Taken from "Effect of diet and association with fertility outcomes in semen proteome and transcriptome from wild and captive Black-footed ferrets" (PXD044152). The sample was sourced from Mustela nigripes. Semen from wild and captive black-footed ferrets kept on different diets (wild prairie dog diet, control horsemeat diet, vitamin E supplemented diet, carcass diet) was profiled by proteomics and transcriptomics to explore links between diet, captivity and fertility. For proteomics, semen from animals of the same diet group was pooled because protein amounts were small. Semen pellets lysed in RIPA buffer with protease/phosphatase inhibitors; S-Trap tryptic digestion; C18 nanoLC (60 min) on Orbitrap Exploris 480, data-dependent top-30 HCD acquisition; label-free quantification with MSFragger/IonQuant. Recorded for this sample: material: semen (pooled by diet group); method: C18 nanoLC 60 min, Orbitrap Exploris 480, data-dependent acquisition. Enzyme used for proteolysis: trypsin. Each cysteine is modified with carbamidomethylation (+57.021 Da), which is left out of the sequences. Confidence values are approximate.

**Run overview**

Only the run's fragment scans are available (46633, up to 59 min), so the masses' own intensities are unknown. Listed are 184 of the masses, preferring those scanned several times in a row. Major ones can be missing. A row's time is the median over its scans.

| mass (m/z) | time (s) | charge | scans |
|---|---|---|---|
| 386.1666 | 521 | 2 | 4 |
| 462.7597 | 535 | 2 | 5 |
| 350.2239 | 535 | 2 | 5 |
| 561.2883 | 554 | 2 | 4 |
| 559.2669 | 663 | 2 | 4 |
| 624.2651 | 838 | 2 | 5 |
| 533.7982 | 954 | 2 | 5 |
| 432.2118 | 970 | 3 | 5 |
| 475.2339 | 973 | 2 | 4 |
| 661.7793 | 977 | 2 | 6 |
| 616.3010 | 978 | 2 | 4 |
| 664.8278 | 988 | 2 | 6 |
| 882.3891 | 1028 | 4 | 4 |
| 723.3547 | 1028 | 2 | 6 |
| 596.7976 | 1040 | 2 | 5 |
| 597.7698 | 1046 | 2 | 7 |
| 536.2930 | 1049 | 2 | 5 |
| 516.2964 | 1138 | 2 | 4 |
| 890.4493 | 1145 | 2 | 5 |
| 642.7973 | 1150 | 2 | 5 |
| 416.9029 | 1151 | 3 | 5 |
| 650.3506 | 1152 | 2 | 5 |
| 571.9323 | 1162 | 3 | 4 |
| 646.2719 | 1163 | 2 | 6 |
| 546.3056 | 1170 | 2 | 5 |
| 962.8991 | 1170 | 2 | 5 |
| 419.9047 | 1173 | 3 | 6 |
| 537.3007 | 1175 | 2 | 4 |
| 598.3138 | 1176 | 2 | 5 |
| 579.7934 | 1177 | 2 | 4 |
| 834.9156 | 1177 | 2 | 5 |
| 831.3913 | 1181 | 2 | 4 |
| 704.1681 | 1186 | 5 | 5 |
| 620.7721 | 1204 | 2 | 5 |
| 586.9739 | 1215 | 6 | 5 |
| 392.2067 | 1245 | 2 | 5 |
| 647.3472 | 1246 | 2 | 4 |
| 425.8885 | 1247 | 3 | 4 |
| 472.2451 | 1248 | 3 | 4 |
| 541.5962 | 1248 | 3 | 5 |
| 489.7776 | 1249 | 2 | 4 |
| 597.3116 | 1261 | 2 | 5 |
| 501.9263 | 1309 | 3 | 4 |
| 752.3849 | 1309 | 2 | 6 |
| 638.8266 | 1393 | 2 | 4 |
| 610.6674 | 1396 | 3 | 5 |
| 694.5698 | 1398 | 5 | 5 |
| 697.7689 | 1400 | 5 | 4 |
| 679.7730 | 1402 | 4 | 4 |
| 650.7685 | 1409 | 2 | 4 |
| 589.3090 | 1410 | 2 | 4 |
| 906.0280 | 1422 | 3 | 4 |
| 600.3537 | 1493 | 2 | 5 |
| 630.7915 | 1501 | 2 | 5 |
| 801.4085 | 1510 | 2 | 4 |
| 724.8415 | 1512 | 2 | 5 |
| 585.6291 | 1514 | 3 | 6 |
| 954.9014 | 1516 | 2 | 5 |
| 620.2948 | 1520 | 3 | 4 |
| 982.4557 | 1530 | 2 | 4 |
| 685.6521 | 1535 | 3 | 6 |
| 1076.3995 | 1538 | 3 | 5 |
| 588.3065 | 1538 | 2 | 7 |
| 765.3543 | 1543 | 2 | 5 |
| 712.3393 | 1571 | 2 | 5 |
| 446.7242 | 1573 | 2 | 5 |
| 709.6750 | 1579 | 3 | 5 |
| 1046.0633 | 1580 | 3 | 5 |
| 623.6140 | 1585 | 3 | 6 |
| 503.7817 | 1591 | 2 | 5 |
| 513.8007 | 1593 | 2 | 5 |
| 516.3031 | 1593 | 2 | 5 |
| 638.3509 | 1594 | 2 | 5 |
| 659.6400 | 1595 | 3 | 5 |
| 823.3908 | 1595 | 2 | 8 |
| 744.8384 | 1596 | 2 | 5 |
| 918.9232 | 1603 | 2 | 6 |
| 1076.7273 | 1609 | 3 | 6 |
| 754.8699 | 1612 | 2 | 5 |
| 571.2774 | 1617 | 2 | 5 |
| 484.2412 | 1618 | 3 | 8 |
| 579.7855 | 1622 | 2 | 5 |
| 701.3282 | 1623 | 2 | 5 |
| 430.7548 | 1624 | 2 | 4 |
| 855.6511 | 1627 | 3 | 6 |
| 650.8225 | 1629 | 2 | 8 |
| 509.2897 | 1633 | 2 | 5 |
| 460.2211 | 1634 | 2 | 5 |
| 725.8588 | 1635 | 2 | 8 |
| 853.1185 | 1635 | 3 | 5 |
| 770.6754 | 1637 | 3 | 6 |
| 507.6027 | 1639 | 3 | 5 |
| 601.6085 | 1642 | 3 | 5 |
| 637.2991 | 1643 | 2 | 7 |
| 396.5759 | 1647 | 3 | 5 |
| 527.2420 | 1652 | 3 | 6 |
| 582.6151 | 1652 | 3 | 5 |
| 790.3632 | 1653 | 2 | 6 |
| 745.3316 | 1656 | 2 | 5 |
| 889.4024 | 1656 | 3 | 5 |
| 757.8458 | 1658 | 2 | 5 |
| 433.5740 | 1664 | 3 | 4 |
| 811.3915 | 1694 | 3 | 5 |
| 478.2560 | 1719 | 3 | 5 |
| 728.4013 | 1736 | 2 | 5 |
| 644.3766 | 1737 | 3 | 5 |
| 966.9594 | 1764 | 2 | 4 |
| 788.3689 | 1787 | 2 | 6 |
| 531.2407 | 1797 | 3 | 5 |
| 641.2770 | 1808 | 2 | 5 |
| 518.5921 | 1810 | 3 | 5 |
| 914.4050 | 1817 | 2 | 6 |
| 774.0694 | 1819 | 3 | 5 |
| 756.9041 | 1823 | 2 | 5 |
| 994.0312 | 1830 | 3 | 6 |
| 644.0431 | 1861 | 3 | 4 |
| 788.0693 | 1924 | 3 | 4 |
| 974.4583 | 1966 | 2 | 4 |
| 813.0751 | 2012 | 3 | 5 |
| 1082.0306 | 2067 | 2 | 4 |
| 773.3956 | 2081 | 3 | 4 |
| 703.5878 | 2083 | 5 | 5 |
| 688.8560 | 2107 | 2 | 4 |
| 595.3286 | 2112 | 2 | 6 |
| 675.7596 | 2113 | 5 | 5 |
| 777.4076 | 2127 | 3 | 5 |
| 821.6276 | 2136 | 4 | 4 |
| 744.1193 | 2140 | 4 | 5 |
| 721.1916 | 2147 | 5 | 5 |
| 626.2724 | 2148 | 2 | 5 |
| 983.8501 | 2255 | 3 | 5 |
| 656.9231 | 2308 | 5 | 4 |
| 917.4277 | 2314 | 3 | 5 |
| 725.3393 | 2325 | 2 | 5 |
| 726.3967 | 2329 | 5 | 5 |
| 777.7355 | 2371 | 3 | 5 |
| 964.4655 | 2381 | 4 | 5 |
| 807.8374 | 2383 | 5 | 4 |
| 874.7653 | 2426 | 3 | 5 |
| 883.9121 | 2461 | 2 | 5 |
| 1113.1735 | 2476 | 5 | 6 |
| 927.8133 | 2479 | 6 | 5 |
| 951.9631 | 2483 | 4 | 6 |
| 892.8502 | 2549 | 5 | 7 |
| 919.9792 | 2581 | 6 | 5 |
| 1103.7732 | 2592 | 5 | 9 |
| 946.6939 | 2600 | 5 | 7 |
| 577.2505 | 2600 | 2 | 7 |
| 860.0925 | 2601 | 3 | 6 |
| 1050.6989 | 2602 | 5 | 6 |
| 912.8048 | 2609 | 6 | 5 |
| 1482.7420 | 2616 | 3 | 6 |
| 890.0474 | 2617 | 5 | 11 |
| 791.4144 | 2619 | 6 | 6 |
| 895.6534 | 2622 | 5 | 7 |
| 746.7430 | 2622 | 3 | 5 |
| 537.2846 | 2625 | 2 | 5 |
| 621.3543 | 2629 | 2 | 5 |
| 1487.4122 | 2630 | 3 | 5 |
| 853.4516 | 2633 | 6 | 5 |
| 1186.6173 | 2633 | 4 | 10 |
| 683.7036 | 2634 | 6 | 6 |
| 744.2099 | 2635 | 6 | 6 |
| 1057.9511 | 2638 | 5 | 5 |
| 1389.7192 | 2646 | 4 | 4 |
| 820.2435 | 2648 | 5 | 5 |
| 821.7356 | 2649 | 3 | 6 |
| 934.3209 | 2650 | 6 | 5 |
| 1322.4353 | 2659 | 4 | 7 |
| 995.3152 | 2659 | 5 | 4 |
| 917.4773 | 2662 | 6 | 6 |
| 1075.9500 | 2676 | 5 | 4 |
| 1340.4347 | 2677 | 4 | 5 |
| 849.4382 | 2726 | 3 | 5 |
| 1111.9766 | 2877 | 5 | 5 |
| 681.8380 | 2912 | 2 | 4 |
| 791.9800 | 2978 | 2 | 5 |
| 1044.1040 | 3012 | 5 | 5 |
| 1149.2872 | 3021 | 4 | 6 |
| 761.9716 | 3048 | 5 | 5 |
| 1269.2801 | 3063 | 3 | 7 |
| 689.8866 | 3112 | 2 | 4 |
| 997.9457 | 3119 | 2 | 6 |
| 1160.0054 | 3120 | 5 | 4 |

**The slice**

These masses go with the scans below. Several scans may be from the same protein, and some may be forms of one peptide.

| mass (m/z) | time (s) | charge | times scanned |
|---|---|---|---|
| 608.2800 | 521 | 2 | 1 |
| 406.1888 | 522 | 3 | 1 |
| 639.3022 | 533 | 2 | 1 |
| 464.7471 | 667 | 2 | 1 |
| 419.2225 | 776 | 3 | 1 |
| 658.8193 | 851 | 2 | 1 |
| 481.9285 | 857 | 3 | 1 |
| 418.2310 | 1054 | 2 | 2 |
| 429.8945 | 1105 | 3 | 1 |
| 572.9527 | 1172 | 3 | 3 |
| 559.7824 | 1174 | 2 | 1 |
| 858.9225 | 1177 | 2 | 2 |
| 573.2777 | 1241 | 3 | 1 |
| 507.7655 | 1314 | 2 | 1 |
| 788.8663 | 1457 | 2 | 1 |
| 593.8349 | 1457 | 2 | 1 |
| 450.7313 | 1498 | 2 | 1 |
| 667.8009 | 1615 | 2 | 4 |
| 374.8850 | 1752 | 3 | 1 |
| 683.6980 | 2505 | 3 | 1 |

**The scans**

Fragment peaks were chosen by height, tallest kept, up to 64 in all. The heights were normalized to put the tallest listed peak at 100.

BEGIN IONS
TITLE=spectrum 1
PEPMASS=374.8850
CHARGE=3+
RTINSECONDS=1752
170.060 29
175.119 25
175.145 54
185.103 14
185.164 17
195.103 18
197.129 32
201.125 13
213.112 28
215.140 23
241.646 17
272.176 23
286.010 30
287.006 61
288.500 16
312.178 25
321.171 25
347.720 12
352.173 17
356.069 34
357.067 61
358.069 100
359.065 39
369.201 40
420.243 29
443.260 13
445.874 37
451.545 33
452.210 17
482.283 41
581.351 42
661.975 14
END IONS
Marked peaks: 175.119 y1, 369.201 y3, 185.103 y3²⁺, 482.283 y4, 241.646 y4²⁺, 581.351 y5, 347.720 y6²⁺, 352.173 y3-NH3, 215.140 a2
Ranking:
1) EIWLVIHGR (0.99)
From: Cytochrome b5 (CYB5B, M3Y7J9, Mustela putorius)

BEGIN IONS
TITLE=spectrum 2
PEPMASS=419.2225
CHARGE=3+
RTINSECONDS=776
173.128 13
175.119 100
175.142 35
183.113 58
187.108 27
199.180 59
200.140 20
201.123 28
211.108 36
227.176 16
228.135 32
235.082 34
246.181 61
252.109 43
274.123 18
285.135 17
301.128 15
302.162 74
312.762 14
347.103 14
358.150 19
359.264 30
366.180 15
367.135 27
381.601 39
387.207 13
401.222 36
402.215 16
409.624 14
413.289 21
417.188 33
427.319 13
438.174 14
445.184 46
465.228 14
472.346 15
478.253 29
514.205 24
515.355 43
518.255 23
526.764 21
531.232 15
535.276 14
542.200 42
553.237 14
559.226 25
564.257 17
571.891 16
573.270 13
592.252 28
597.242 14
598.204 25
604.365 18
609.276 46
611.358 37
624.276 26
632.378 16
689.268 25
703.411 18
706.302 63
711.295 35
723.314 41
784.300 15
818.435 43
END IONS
Marked peaks: 246.181 y2, 359.264 y3, 472.346 y4, 632.378 y5, 703.411 y6, 818.435 y7, 478.253 y8²⁺, 535.276 y9²⁺, 187.108 b2, 553.237 b5, 624.276 b6, 784.300 b7, 526.764 y9-NH3²⁺
Ranking:
1) SVNHDACLLVK (0.99)
From: MAC-inhibitory protein (CD59, M3YJC7, Mustela putorius)

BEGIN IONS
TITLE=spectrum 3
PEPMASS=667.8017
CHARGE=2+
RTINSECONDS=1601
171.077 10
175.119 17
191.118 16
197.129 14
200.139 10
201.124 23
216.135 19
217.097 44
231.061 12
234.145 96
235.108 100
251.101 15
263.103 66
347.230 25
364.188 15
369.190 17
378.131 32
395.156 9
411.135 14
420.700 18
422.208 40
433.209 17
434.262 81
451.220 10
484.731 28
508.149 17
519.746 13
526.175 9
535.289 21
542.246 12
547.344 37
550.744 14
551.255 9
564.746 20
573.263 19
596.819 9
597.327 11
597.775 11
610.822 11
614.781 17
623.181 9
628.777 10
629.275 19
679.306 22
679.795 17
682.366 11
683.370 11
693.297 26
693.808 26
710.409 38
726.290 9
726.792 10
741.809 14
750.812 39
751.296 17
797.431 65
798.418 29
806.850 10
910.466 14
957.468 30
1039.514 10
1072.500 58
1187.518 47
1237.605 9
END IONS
Marked peaks: 234.145 y2, 347.230 y3, 434.262 y4, 547.344 y5, 710.409 y6, 957.468 y8, 1072.500 y9, 1187.518 y10, 263.103 b2, 378.131 b3, 216.135 y2-H2O, 235.108 a2, 201.124 int. LS, 231.061 int. DD, 251.101 int. SY, 364.188 int. SYL, 411.135 int. CSY, 451.220 int. SYLS
Ranking:
1) FDDCSYLSISK (0.99)
From: MAC-inhibitory protein (CD59, M3YJC7, Mustela putorius)

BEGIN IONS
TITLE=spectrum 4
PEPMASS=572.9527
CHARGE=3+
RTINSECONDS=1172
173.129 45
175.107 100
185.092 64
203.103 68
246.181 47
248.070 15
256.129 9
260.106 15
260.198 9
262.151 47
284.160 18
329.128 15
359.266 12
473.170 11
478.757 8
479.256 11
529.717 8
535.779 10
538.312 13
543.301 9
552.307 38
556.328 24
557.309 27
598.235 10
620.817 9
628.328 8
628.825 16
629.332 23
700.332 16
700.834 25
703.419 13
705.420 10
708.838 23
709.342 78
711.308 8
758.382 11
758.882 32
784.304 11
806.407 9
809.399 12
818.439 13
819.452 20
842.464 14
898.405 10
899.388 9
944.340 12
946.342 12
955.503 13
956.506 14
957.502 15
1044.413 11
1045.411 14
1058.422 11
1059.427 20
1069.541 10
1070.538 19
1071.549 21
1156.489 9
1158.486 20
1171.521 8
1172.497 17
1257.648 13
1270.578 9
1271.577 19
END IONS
Relative to scan 2, this peptide measures about 461.19 Da heavier. The peaks in common include scan 2's y2, y3, y6 and y7.
Marked peaks: 246.181 y2, 359.266 y3, 703.419 y6, 818.439 y7, 955.503 y8, 1069.541 y9, 628.328 y11²⁺, 203.103 b2, 899.388 b8, 185.092 b2-H2O, 284.160 b3-H2O, 175.107 a2, 956.506 y8 iso1, 957.502 y8 iso2
Ranking:
1) TTVCSVNHDACLLVK (0.99)
From: MAC-inhibitory protein (CD59, M3YJC7, Mustela putorius)

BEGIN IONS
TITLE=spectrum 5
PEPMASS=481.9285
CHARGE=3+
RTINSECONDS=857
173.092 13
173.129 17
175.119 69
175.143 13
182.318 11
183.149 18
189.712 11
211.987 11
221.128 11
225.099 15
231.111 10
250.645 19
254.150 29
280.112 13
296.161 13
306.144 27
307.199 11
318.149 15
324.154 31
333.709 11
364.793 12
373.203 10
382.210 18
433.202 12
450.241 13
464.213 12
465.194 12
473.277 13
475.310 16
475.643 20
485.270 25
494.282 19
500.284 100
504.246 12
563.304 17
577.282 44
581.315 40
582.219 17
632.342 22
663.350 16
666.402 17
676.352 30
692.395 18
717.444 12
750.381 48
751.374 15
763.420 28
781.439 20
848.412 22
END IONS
Marked peaks: 175.119 y1, 500.284 y4, 250.645 y4²⁺, 663.350 y5, 750.381 y6, 494.282 b4, 581.315 b5, 781.439 b7, 563.304 b5-H2O, 763.420 b7-H2O, 382.210 b7-H2O²⁺
Ranking:
1) RHSLSISYPVER (0.99)
From: Actin-related protein T3 (ACTRT3, M3Z068, Mustela putorius)

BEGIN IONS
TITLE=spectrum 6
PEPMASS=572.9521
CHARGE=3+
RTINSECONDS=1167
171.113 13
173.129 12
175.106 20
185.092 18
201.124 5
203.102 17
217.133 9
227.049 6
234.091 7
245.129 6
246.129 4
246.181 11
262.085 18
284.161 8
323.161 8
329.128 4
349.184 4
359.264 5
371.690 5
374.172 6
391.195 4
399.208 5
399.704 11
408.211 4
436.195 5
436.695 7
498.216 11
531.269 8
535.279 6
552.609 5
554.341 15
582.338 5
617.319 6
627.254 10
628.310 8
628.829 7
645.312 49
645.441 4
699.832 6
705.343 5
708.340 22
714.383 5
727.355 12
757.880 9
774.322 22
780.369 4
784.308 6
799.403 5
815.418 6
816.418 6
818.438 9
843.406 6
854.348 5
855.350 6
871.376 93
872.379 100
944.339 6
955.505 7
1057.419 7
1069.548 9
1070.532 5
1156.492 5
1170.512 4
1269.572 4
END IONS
Same precursor as scan 4 and at about the same time. Shared peaks include that scan's b2, y2, y3, y7, y8 and y9.
Marked peaks: 246.181 y2, 359.264 y3, 818.438 y7, 955.505 y8, 1069.548 y9, 535.279 y9²⁺, 708.340 y12²⁺, 757.880 y13²⁺, 203.102 b2, 699.832 y12-NH3²⁺, 799.403 y14-H2O²⁺, 185.092 b2-H2O, 284.161 b3-H2O, 175.106 a2
Ranking:
1) TTVCSVNHDACLLVK (0.99)
From: MAC-inhibitory protein (CD59, M3YJC7, Mustela putorius)

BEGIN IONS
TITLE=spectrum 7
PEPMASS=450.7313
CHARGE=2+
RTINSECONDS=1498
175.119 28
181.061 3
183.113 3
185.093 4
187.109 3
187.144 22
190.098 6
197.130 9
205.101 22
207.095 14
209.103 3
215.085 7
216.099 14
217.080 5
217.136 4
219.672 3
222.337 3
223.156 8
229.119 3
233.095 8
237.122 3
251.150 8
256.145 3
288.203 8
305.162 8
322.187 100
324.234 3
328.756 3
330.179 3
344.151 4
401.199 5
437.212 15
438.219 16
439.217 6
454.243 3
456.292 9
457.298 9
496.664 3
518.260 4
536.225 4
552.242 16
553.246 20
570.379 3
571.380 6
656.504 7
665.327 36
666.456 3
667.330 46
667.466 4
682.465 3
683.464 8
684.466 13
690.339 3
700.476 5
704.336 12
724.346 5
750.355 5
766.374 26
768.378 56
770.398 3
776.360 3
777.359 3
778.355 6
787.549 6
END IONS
Marked peaks: 175.119 y1, 288.203 y2, 518.260 y4, 704.336 y5, 401.199 y6²⁺, 197.130 b2
Ranking:
1) VPWDDLR (0.90)
From: Dynein axonemal heavy chain 17 (DNAH17, A0A8U0NR89, Mustela putorius)

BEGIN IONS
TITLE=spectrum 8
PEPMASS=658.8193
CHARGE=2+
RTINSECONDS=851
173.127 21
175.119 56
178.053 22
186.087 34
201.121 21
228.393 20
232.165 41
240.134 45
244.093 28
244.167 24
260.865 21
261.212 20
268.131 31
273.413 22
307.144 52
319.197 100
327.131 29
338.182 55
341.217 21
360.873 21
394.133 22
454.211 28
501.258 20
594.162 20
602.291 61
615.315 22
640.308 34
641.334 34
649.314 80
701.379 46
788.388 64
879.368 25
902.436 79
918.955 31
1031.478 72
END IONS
Marked peaks: 175.119 y1, 338.182 y2, 602.291 y4, 788.388 y6, 902.436 y7, 1031.478 y8, 186.087 b2, 268.131 b3-NH3, 649.314 precursor-H2O²⁺, 173.127 int. VT-CO, 201.121 int. VT, 244.093 int. EN, 327.131 int. YY
Ranking:
1) QGVENSVTYYR at M+1 (0.99)
From: Cytochrome b5 (CYB5B, M3Y7J9, Mustela putorius)

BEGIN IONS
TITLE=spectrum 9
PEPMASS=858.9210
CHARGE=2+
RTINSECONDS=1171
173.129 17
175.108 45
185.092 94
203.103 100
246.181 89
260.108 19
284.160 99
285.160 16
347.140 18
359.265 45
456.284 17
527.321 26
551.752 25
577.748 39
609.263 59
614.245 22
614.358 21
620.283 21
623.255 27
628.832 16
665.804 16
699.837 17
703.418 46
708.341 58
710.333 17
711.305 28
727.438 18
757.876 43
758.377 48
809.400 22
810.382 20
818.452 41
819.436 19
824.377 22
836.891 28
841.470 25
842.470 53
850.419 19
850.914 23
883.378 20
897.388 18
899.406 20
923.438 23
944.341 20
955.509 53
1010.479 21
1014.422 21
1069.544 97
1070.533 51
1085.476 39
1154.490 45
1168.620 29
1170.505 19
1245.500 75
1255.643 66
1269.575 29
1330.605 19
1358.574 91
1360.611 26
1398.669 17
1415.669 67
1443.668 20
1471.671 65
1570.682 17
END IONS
Same neutral mass as scan 6, at another charge and at about the same time. Recurring here: scan 6's b2, y2, y3, y7, y8, y9, y12²⁺ and y13²⁺.
Marked peaks: 246.181 y2, 359.265 y3, 703.418 y6, 818.452 y7, 955.509 y8, 1069.544 y9, 1168.620 y10, 1255.643 y11, 1415.669 y12, 708.341 y12²⁺, 757.876 y13²⁺, 203.103 b2, 899.406 b8, 1014.422 b9, 1085.476 b10, 1245.500 b11, 623.255 b11²⁺, 1358.574 b12, 1471.671 b13, 1398.669 y12-NH3, 699.837 y12-NH3²⁺, 185.092 b2-H2O, 284.160 b3-H2O, 614.245 b11-H2O²⁺, 175.108 a2, 1443.668 a13, 850.419 precursor-NH3²⁺, 260.108 int. VC, 347.140 int. VCS, 758.377 y13²⁺ iso1, 850.914 precursor-NH3²⁺ iso1
Ranking:
1) TTVCSVNHDACLLVK (0.99)
From: MAC-inhibitory protein (CD59, M3YJC7, Mustela putorius)

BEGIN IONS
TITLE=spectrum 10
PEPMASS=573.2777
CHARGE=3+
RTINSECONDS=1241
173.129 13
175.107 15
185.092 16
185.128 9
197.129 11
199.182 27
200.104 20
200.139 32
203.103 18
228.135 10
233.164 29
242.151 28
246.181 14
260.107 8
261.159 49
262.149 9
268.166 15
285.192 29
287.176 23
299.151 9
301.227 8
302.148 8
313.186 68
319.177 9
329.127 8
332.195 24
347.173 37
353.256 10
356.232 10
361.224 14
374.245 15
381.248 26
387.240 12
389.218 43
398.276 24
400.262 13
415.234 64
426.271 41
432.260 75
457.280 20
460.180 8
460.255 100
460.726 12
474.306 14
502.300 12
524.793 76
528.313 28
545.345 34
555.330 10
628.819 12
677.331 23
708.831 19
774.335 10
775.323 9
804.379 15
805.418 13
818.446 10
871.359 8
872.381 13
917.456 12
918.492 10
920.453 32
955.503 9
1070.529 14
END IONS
Against scan 4, this peptide measures about 0.97 Da heavier. Recurring here: that scan's b2, y2, y7 and y8. Moved by the same mass, divided by the ion's charge: scan 4's y9 to 1070.529, y11²⁺ to 628.819.
Marked peaks: 246.181 y2, 818.446 y7, 955.503 y8, 1070.529 y9, 628.819 y11²⁺, 708.831 y12²⁺, 203.103 b2, 185.092 b2-H2O, 175.107 a2
Ranking:
1) TTVCSVN(+0.98)HDACLLVK (0.90)
From: MAC-inhibitory protein (CD59, M3YJC7, Mustela putorius)

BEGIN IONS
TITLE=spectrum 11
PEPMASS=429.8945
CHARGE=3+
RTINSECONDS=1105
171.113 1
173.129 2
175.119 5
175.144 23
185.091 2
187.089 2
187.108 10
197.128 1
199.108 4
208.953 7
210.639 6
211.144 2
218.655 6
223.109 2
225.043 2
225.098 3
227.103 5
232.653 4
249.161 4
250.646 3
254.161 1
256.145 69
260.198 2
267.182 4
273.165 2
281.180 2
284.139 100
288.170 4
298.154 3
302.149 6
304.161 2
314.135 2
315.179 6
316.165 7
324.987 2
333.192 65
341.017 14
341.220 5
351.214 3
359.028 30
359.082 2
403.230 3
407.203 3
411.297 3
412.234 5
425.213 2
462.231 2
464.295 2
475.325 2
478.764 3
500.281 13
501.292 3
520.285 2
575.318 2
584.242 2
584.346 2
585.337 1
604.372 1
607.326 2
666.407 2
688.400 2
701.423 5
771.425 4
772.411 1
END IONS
Compared with scan 5, this peptide measures about 156.10 Da lighter. Shared peaks include that scan's y1, y4 and y4²⁺. Shifted by that mass: scan 5's b5 to 425.213 (b4 here).
Marked peaks: 175.119 y1, 304.161 y2, 403.230 y3, 500.281 y4, 250.646 y4²⁺, 225.098 b2, 425.213 b4, 407.203 b4-H2O, 520.285 b5-H2O, 607.326 b6-H2O
Ranking:
1) HSLSISYPVER (0.90)
From: Actin-related protein T3 (ACTRT3, M3Z068, Mustela putorius)

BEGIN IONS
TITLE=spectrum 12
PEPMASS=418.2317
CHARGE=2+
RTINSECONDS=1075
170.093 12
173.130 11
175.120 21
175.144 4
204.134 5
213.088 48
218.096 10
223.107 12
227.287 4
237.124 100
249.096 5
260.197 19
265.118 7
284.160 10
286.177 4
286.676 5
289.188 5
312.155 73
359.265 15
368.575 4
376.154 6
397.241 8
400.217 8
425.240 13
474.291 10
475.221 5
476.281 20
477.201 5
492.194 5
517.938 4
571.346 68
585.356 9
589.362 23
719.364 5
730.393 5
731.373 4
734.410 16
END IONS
Marked peaks: 260.197 y2, 571.346 y5, 286.177 y5²⁺, 734.410 y6, 265.118 b2, 237.124 a2, 312.155 int. VPD, 425.240 int. VPDL, 475.221 int. YVPD
Ranking:
1) TYVPDLK (0.60)
From: Ubiquitin carboxyl-terminal hydrolase (USP45, M3XR64, Mustela putorius), if the peptide is right

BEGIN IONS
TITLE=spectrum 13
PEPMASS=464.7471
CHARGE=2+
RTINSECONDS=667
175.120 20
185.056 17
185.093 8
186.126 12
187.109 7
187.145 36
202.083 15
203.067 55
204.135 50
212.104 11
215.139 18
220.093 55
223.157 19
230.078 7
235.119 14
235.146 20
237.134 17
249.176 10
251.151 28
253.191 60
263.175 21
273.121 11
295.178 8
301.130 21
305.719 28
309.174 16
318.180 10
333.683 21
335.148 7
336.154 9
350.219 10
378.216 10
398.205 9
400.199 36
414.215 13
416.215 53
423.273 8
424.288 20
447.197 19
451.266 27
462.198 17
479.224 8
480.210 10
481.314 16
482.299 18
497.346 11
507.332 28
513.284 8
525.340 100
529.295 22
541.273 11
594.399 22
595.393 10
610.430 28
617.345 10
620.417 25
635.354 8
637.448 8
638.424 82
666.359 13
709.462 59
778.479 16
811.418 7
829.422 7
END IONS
Marked peaks: 204.135 y2, 416.215 y4, 529.295 y5, 666.359 y6, 333.683 y6²⁺, 829.422 y7, 400.199 b3, 513.284 b4, 186.126 y2-H2O, 187.109 y2-NH3, 398.205 y4-H2O, 811.418 y7-H2O, 235.146 a2
Ranking:
1) VYHLPDGK (0.99)
From: Actin-related protein T3 (ACTRT3, M3Z068, Mustela putorius)

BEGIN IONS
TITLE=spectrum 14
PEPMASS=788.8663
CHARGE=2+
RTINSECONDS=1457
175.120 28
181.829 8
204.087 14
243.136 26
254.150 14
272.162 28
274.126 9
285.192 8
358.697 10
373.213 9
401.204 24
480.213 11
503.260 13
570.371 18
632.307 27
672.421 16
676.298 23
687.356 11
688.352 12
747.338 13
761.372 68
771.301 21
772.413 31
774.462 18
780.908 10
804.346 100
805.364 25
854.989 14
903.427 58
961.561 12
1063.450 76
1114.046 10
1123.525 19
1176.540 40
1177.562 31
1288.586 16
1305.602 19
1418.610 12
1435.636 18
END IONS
Marked peaks: 175.120 y1, 503.260 y4, 632.307 y5, 747.338 y6, 804.346 y7, 903.427 y8, 1063.450 y9, 1176.540 y10, 1305.602 y11, 272.162 b3, 401.204 b4, 254.150 b3-H2O, 373.213 a4, 243.136 int. LE, 274.126 int. LC
Ranking:
1) SALELCVGDEAQER (0.99)
From: Actin-related protein T3 (ACTRT3, M3Z068, Mustela putorius)

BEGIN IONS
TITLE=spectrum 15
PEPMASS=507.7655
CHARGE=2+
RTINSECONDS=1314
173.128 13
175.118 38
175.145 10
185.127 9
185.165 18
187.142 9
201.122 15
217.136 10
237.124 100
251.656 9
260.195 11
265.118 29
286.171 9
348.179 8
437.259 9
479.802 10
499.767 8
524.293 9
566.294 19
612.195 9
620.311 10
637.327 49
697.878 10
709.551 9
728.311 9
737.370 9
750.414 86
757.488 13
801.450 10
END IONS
Marked peaks: 175.118 y1, 566.294 y4, 637.327 y5, 750.414 y6, 265.118 b2, 620.311 y5-NH3, 237.124 a2, 185.127 int. LA
Ranking:
1) TYLAEYVR (0.99)
From: Dynein axonemal heavy chain 17 (DNAH17, A0A8U0NR89, Mustela putorius)

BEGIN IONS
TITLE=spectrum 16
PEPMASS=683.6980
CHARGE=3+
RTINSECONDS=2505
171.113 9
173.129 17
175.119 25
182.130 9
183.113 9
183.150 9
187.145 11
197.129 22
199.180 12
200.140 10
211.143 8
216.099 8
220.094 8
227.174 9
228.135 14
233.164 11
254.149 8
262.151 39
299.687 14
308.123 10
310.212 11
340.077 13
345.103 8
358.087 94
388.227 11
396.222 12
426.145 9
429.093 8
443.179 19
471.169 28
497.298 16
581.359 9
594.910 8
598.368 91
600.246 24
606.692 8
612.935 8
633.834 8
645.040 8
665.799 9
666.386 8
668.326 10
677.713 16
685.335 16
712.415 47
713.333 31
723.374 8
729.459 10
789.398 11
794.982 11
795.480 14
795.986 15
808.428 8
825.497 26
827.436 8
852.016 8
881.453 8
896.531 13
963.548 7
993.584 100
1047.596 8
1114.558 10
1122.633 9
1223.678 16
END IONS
Marked peaks: 175.119 y1, 388.227 y3, 598.368 y5, 299.687 y5²⁺, 712.415 y6, 825.497 y7, 896.531 y8, 993.584 y9, 497.298 y9²⁺, 1122.633 y10, 1223.678 y11, 600.246 b6, 713.333 b7, 685.335 a7, 254.149 int. GPV, 310.212 int. PVL, 396.222 int. PALN
Ranking:
1) ACDGPVLITEPALNPLVNR (0.99)
From: Actin-related protein T3 (ACTRT3, M3Z068, Mustela putorius)

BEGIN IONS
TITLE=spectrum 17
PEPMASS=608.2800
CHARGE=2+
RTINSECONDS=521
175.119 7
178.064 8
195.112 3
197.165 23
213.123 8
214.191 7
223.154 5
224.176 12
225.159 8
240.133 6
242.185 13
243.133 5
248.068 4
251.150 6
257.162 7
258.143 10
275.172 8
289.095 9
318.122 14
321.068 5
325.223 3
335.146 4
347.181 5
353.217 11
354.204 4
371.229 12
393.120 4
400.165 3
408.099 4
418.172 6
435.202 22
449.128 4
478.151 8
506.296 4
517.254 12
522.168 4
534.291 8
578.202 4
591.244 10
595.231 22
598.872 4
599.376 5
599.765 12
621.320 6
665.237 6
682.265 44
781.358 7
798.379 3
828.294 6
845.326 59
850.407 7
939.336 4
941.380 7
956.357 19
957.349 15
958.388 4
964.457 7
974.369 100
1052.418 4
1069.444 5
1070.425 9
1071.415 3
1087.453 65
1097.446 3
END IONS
Marked peaks: 275.172 y2, 435.202 y3, 595.231 y4, 682.265 y5, 845.326 y6, 974.369 y7, 1087.453 y8, 242.185 b2, 371.229 b3, 534.291 b4, 621.320 b5, 781.358 b6, 941.380 b7, 1069.444 b8, 257.162 y2-H2O, 258.143 y2-NH3, 418.172 y3-NH3, 578.202 y4-NH3, 665.237 y5-NH3, 828.294 y6-NH3, 956.357 y7-H2O, 957.349 y7-NH3, 1070.425 y8-NH3, 224.176 b2-H2O, 225.159 b2-NH3, 353.217 b3-H2O, 354.204 b3-NH3, 1052.418 b8-NH3, 214.191 a2, 506.296 a4, 599.765 precursor-NH3²⁺, 243.133 int. LE, 248.068 int. SC, 289.095 int. CQ, 321.068 int. CC, 408.099 int. SCC, 449.128 int. CCQ
Ranking:
1) KLEYSCCQK (0.99)
From: MAC-inhibitory protein (CD59, M3YJC7, Mustela putorius)

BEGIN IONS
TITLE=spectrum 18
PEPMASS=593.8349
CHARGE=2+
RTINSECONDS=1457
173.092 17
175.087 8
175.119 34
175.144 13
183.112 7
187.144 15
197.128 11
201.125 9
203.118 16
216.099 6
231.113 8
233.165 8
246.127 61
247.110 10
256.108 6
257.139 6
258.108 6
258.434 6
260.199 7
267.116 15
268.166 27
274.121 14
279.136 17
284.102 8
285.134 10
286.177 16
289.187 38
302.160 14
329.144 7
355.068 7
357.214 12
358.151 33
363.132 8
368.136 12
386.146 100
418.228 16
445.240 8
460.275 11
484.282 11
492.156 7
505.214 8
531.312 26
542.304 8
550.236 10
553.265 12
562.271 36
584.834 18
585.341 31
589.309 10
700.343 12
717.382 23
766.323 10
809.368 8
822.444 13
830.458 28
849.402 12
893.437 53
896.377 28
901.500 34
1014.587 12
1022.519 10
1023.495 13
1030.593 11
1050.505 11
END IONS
Marked peaks: 260.199 y2, 460.275 y4, 589.309 y5, 717.382 y6, 830.458 y7, 901.500 y8, 1014.587 y9, 173.092 b2, 286.177 b3, 357.214 b4, 700.343 y6-NH3, 268.166 b3-H2O, 584.834 precursor-H2O²⁺, 329.144 int. QEA
Ranking:
1) ATLAIQEAELK (0.99)
From: Dynein axonemal heavy chain 17 (DNAH17, A0A8U0NR89, Mustela putorius)

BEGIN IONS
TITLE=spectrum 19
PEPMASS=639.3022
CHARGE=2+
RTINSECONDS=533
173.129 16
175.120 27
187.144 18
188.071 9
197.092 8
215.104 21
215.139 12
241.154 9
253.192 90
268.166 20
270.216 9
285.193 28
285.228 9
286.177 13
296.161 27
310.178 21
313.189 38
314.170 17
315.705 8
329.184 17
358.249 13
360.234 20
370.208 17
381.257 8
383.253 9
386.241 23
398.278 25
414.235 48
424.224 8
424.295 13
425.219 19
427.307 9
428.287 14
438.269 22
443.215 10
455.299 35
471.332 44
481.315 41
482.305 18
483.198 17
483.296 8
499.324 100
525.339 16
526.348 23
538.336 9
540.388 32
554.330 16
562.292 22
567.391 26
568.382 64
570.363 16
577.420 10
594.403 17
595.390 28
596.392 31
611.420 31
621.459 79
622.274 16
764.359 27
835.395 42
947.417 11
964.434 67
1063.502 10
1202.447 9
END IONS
Marked peaks: 175.120 y1, 360.234 y3, 562.292 y5, 764.359 y7, 835.395 y8, 964.434 y9, 1063.502 y10, 215.104 b2, 314.170 b3, 443.215 b4, 947.417 y9-NH3, 197.092 b2-H2O, 296.161 b3-H2O, 286.177 a3
Ranking:
1) (+42.01)-ATVEASDSDGKR (0.99)
From: Cytochrome b5 (CYB5B, M3Y7J9, Mustela putorius)

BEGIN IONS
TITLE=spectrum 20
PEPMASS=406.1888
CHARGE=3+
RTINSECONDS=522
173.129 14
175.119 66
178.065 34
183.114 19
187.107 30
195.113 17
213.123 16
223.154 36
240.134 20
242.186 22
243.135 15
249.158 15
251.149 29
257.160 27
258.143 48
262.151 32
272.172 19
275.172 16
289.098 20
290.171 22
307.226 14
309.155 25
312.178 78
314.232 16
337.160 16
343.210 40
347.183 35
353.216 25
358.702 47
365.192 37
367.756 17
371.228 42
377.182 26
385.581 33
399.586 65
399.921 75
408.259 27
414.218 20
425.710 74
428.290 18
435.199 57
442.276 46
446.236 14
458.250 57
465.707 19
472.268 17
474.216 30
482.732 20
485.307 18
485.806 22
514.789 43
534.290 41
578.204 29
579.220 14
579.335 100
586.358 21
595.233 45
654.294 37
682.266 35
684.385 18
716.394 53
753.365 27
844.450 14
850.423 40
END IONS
Marked peaks: 275.172 y2, 435.199 y3, 595.233 y4, 682.266 y5, 242.186 b2, 371.228 b3, 534.290 b4, 257.160 y2-H2O, 258.143 y2-NH3, 578.204 y4-NH3, 353.216 b3-H2O
Ranking:
1) KLEYSCCQK at M+1 (0.99)
From: MAC-inhibitory protein (CD59, M3YJC7, Mustela putorius)

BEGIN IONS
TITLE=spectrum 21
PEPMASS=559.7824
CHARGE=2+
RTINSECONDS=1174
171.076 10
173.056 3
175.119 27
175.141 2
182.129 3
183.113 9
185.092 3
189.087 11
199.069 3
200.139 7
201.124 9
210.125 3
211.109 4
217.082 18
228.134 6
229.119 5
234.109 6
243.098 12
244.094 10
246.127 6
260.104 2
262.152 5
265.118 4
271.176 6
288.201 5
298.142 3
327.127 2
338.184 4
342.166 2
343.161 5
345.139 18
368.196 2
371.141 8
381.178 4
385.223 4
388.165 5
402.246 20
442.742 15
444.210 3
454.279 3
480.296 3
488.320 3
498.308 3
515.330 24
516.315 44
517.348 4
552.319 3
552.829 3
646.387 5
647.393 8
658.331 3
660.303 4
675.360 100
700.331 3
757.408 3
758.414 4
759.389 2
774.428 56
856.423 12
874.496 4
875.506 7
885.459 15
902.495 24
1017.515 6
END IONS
Marked peaks: 175.119 y1, 288.201 y2, 402.246 y3, 515.330 y4, 675.360 y5, 338.184 y5²⁺, 774.428 y6, 902.495 y7, 1017.515 y8, 217.082 b2, 345.139 b3, 444.210 b4, 271.176 y2-NH3, 385.223 y3-NH3, 498.308 y4-NH3, 658.331 y5-NH3, 757.408 y6-NH3, 885.459 y7-NH3, 199.069 b2-H2O, 327.127 b3-H2O, 189.087 a2, 200.139 int. QV-CO, 228.134 int. QV, 244.094 int. DQ, 343.161 int. DQV, 388.165 int. QVC
Ranking:
1) TDQVCINLR (0.99)
From: EGF-containing fibulin-like extracellular matrix protein 1 (M1EK31, Mustela putorius)

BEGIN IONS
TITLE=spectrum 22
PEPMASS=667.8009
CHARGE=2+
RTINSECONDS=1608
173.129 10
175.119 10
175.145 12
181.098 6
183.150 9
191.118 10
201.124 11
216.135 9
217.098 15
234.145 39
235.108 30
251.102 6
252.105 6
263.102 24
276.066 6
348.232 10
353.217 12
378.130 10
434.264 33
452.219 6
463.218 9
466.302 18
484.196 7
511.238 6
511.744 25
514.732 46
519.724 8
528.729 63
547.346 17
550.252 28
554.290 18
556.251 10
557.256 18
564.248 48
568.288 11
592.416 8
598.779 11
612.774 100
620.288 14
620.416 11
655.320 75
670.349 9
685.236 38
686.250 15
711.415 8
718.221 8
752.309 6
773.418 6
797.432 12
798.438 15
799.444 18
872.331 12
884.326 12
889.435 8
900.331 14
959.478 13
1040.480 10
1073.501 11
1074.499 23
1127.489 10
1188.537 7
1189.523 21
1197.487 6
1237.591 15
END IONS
Same precursor as scan 3 and at about the same time. Recurring here: scan 3's b2, b3, y2, y4 and y5.
Marked peaks: 234.145 y2, 434.264 y4, 547.346 y5, 797.432 y7, 263.102 b2, 378.130 b3, 216.135 y2-H2O, 235.108 a2
Ranking:
1) FDDCSYLSISK (0.99)
From: MAC-inhibitory protein (CD59, M3YJC7, Mustela putorius)

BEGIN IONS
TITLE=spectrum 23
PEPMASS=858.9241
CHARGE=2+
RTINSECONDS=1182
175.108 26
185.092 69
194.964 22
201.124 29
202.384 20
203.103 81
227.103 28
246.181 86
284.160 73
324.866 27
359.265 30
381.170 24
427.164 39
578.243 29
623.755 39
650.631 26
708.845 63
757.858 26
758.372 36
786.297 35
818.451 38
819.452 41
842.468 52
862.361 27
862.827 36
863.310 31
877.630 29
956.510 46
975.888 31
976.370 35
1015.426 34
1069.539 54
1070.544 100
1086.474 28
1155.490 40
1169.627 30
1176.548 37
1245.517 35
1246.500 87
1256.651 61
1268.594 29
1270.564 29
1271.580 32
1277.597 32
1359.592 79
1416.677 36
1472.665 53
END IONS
Same neutral mass as scan 6, in a different charge state and at about the same time. Shared peaks include that scan's b2, y2, y3, y7 and y9.
Marked peaks: 246.181 y2, 359.265 y3, 818.451 y7, 1069.539 y9, 203.103 b2, 1245.517 b11, 185.092 b2-H2O, 284.160 b3-H2O, 175.108 a2
Ranking:
1) TTVCSVNHDACLLVK (0.90)
From: MAC-inhibitory protein (CD59, M3YJC7, Mustela putorius)

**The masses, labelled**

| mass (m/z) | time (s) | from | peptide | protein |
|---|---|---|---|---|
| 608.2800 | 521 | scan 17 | KLEYSCCQK | CD59 |
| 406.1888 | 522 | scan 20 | KLEYSCCQK at M+1 | CD59 |
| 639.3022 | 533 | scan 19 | (+42.01)-ATVEASDSDGKR | CYB5B |
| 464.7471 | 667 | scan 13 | VYHLPDGK | ACTRT3 |
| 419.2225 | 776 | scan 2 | SVNHDACLLVK | CD59 |
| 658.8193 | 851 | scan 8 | QGVENSVTYYR at M+1 | CYB5B |
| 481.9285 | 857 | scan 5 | RHSLSISYPVER | ACTRT3 |
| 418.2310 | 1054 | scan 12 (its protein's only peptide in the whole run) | TYVPDLK (uncertain) | USP45, if the peptide is right (rests on one peptide) |
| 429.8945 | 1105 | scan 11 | HSLSISYPVER | ACTRT3 |
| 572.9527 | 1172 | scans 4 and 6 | TTVCSVNHDACLLVK | CD59 |
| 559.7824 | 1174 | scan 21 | TDQVCINLR | EGF-containing fibulin-like extracellular matrix protein 1 (M1EK31) |
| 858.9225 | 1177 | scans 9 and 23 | TTVCSVNHDACLLVK | CD59 |
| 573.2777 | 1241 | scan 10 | TTVCSVN(+0.98)HDACLLVK | CD59 |
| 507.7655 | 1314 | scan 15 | TYLAEYVR | DNAH17 |
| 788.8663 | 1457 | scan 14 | SALELCVGDEAQER | ACTRT3 |
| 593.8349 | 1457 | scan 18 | ATLAIQEAELK | DNAH17 |
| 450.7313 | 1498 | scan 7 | VPWDDLR | DNAH17 |
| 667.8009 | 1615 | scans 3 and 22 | FDDCSYLSISK | CD59 |
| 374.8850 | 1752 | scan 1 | EIWLVIHGR | CYB5B |
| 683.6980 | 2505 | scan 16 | ACDGPVLITEPALNPLVNR | ACTRT3 |

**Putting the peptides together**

- Scans 1, 8 and 19: 3 peptides of Cytochrome b5 (CYB5B, M3Y7J9, Mustela putorius). These scans cover residues 6-28 and 40-48 of its 150 residues.
- Scans 2, 3, 4, 6, 9, 10, 17, 20, 22 and 23: 4 peptides of MAC-inhibitory protein (CD59, M3YJC7, Mustela putorius). These scans cover residues 37-51, 64-74 and 80-88 of its 117 residues.
- Scans 5, 11, 13, 14 and 16: 5 peptides of Actin-related protein T3 (ACTRT3, M3Z068, Mustela putorius). These scans cover residues 47-72, 97-115 and 236-243 of its 372 residues.
- Scans 7, 15 and 18: 3 peptides of Dynein axonemal heavy chain 17 (DNAH17, A0A8U0NR89, Mustela putorius). These scans cover residues 3064-3074, 4076-4082 and 4105-4112 of its 4549 residues.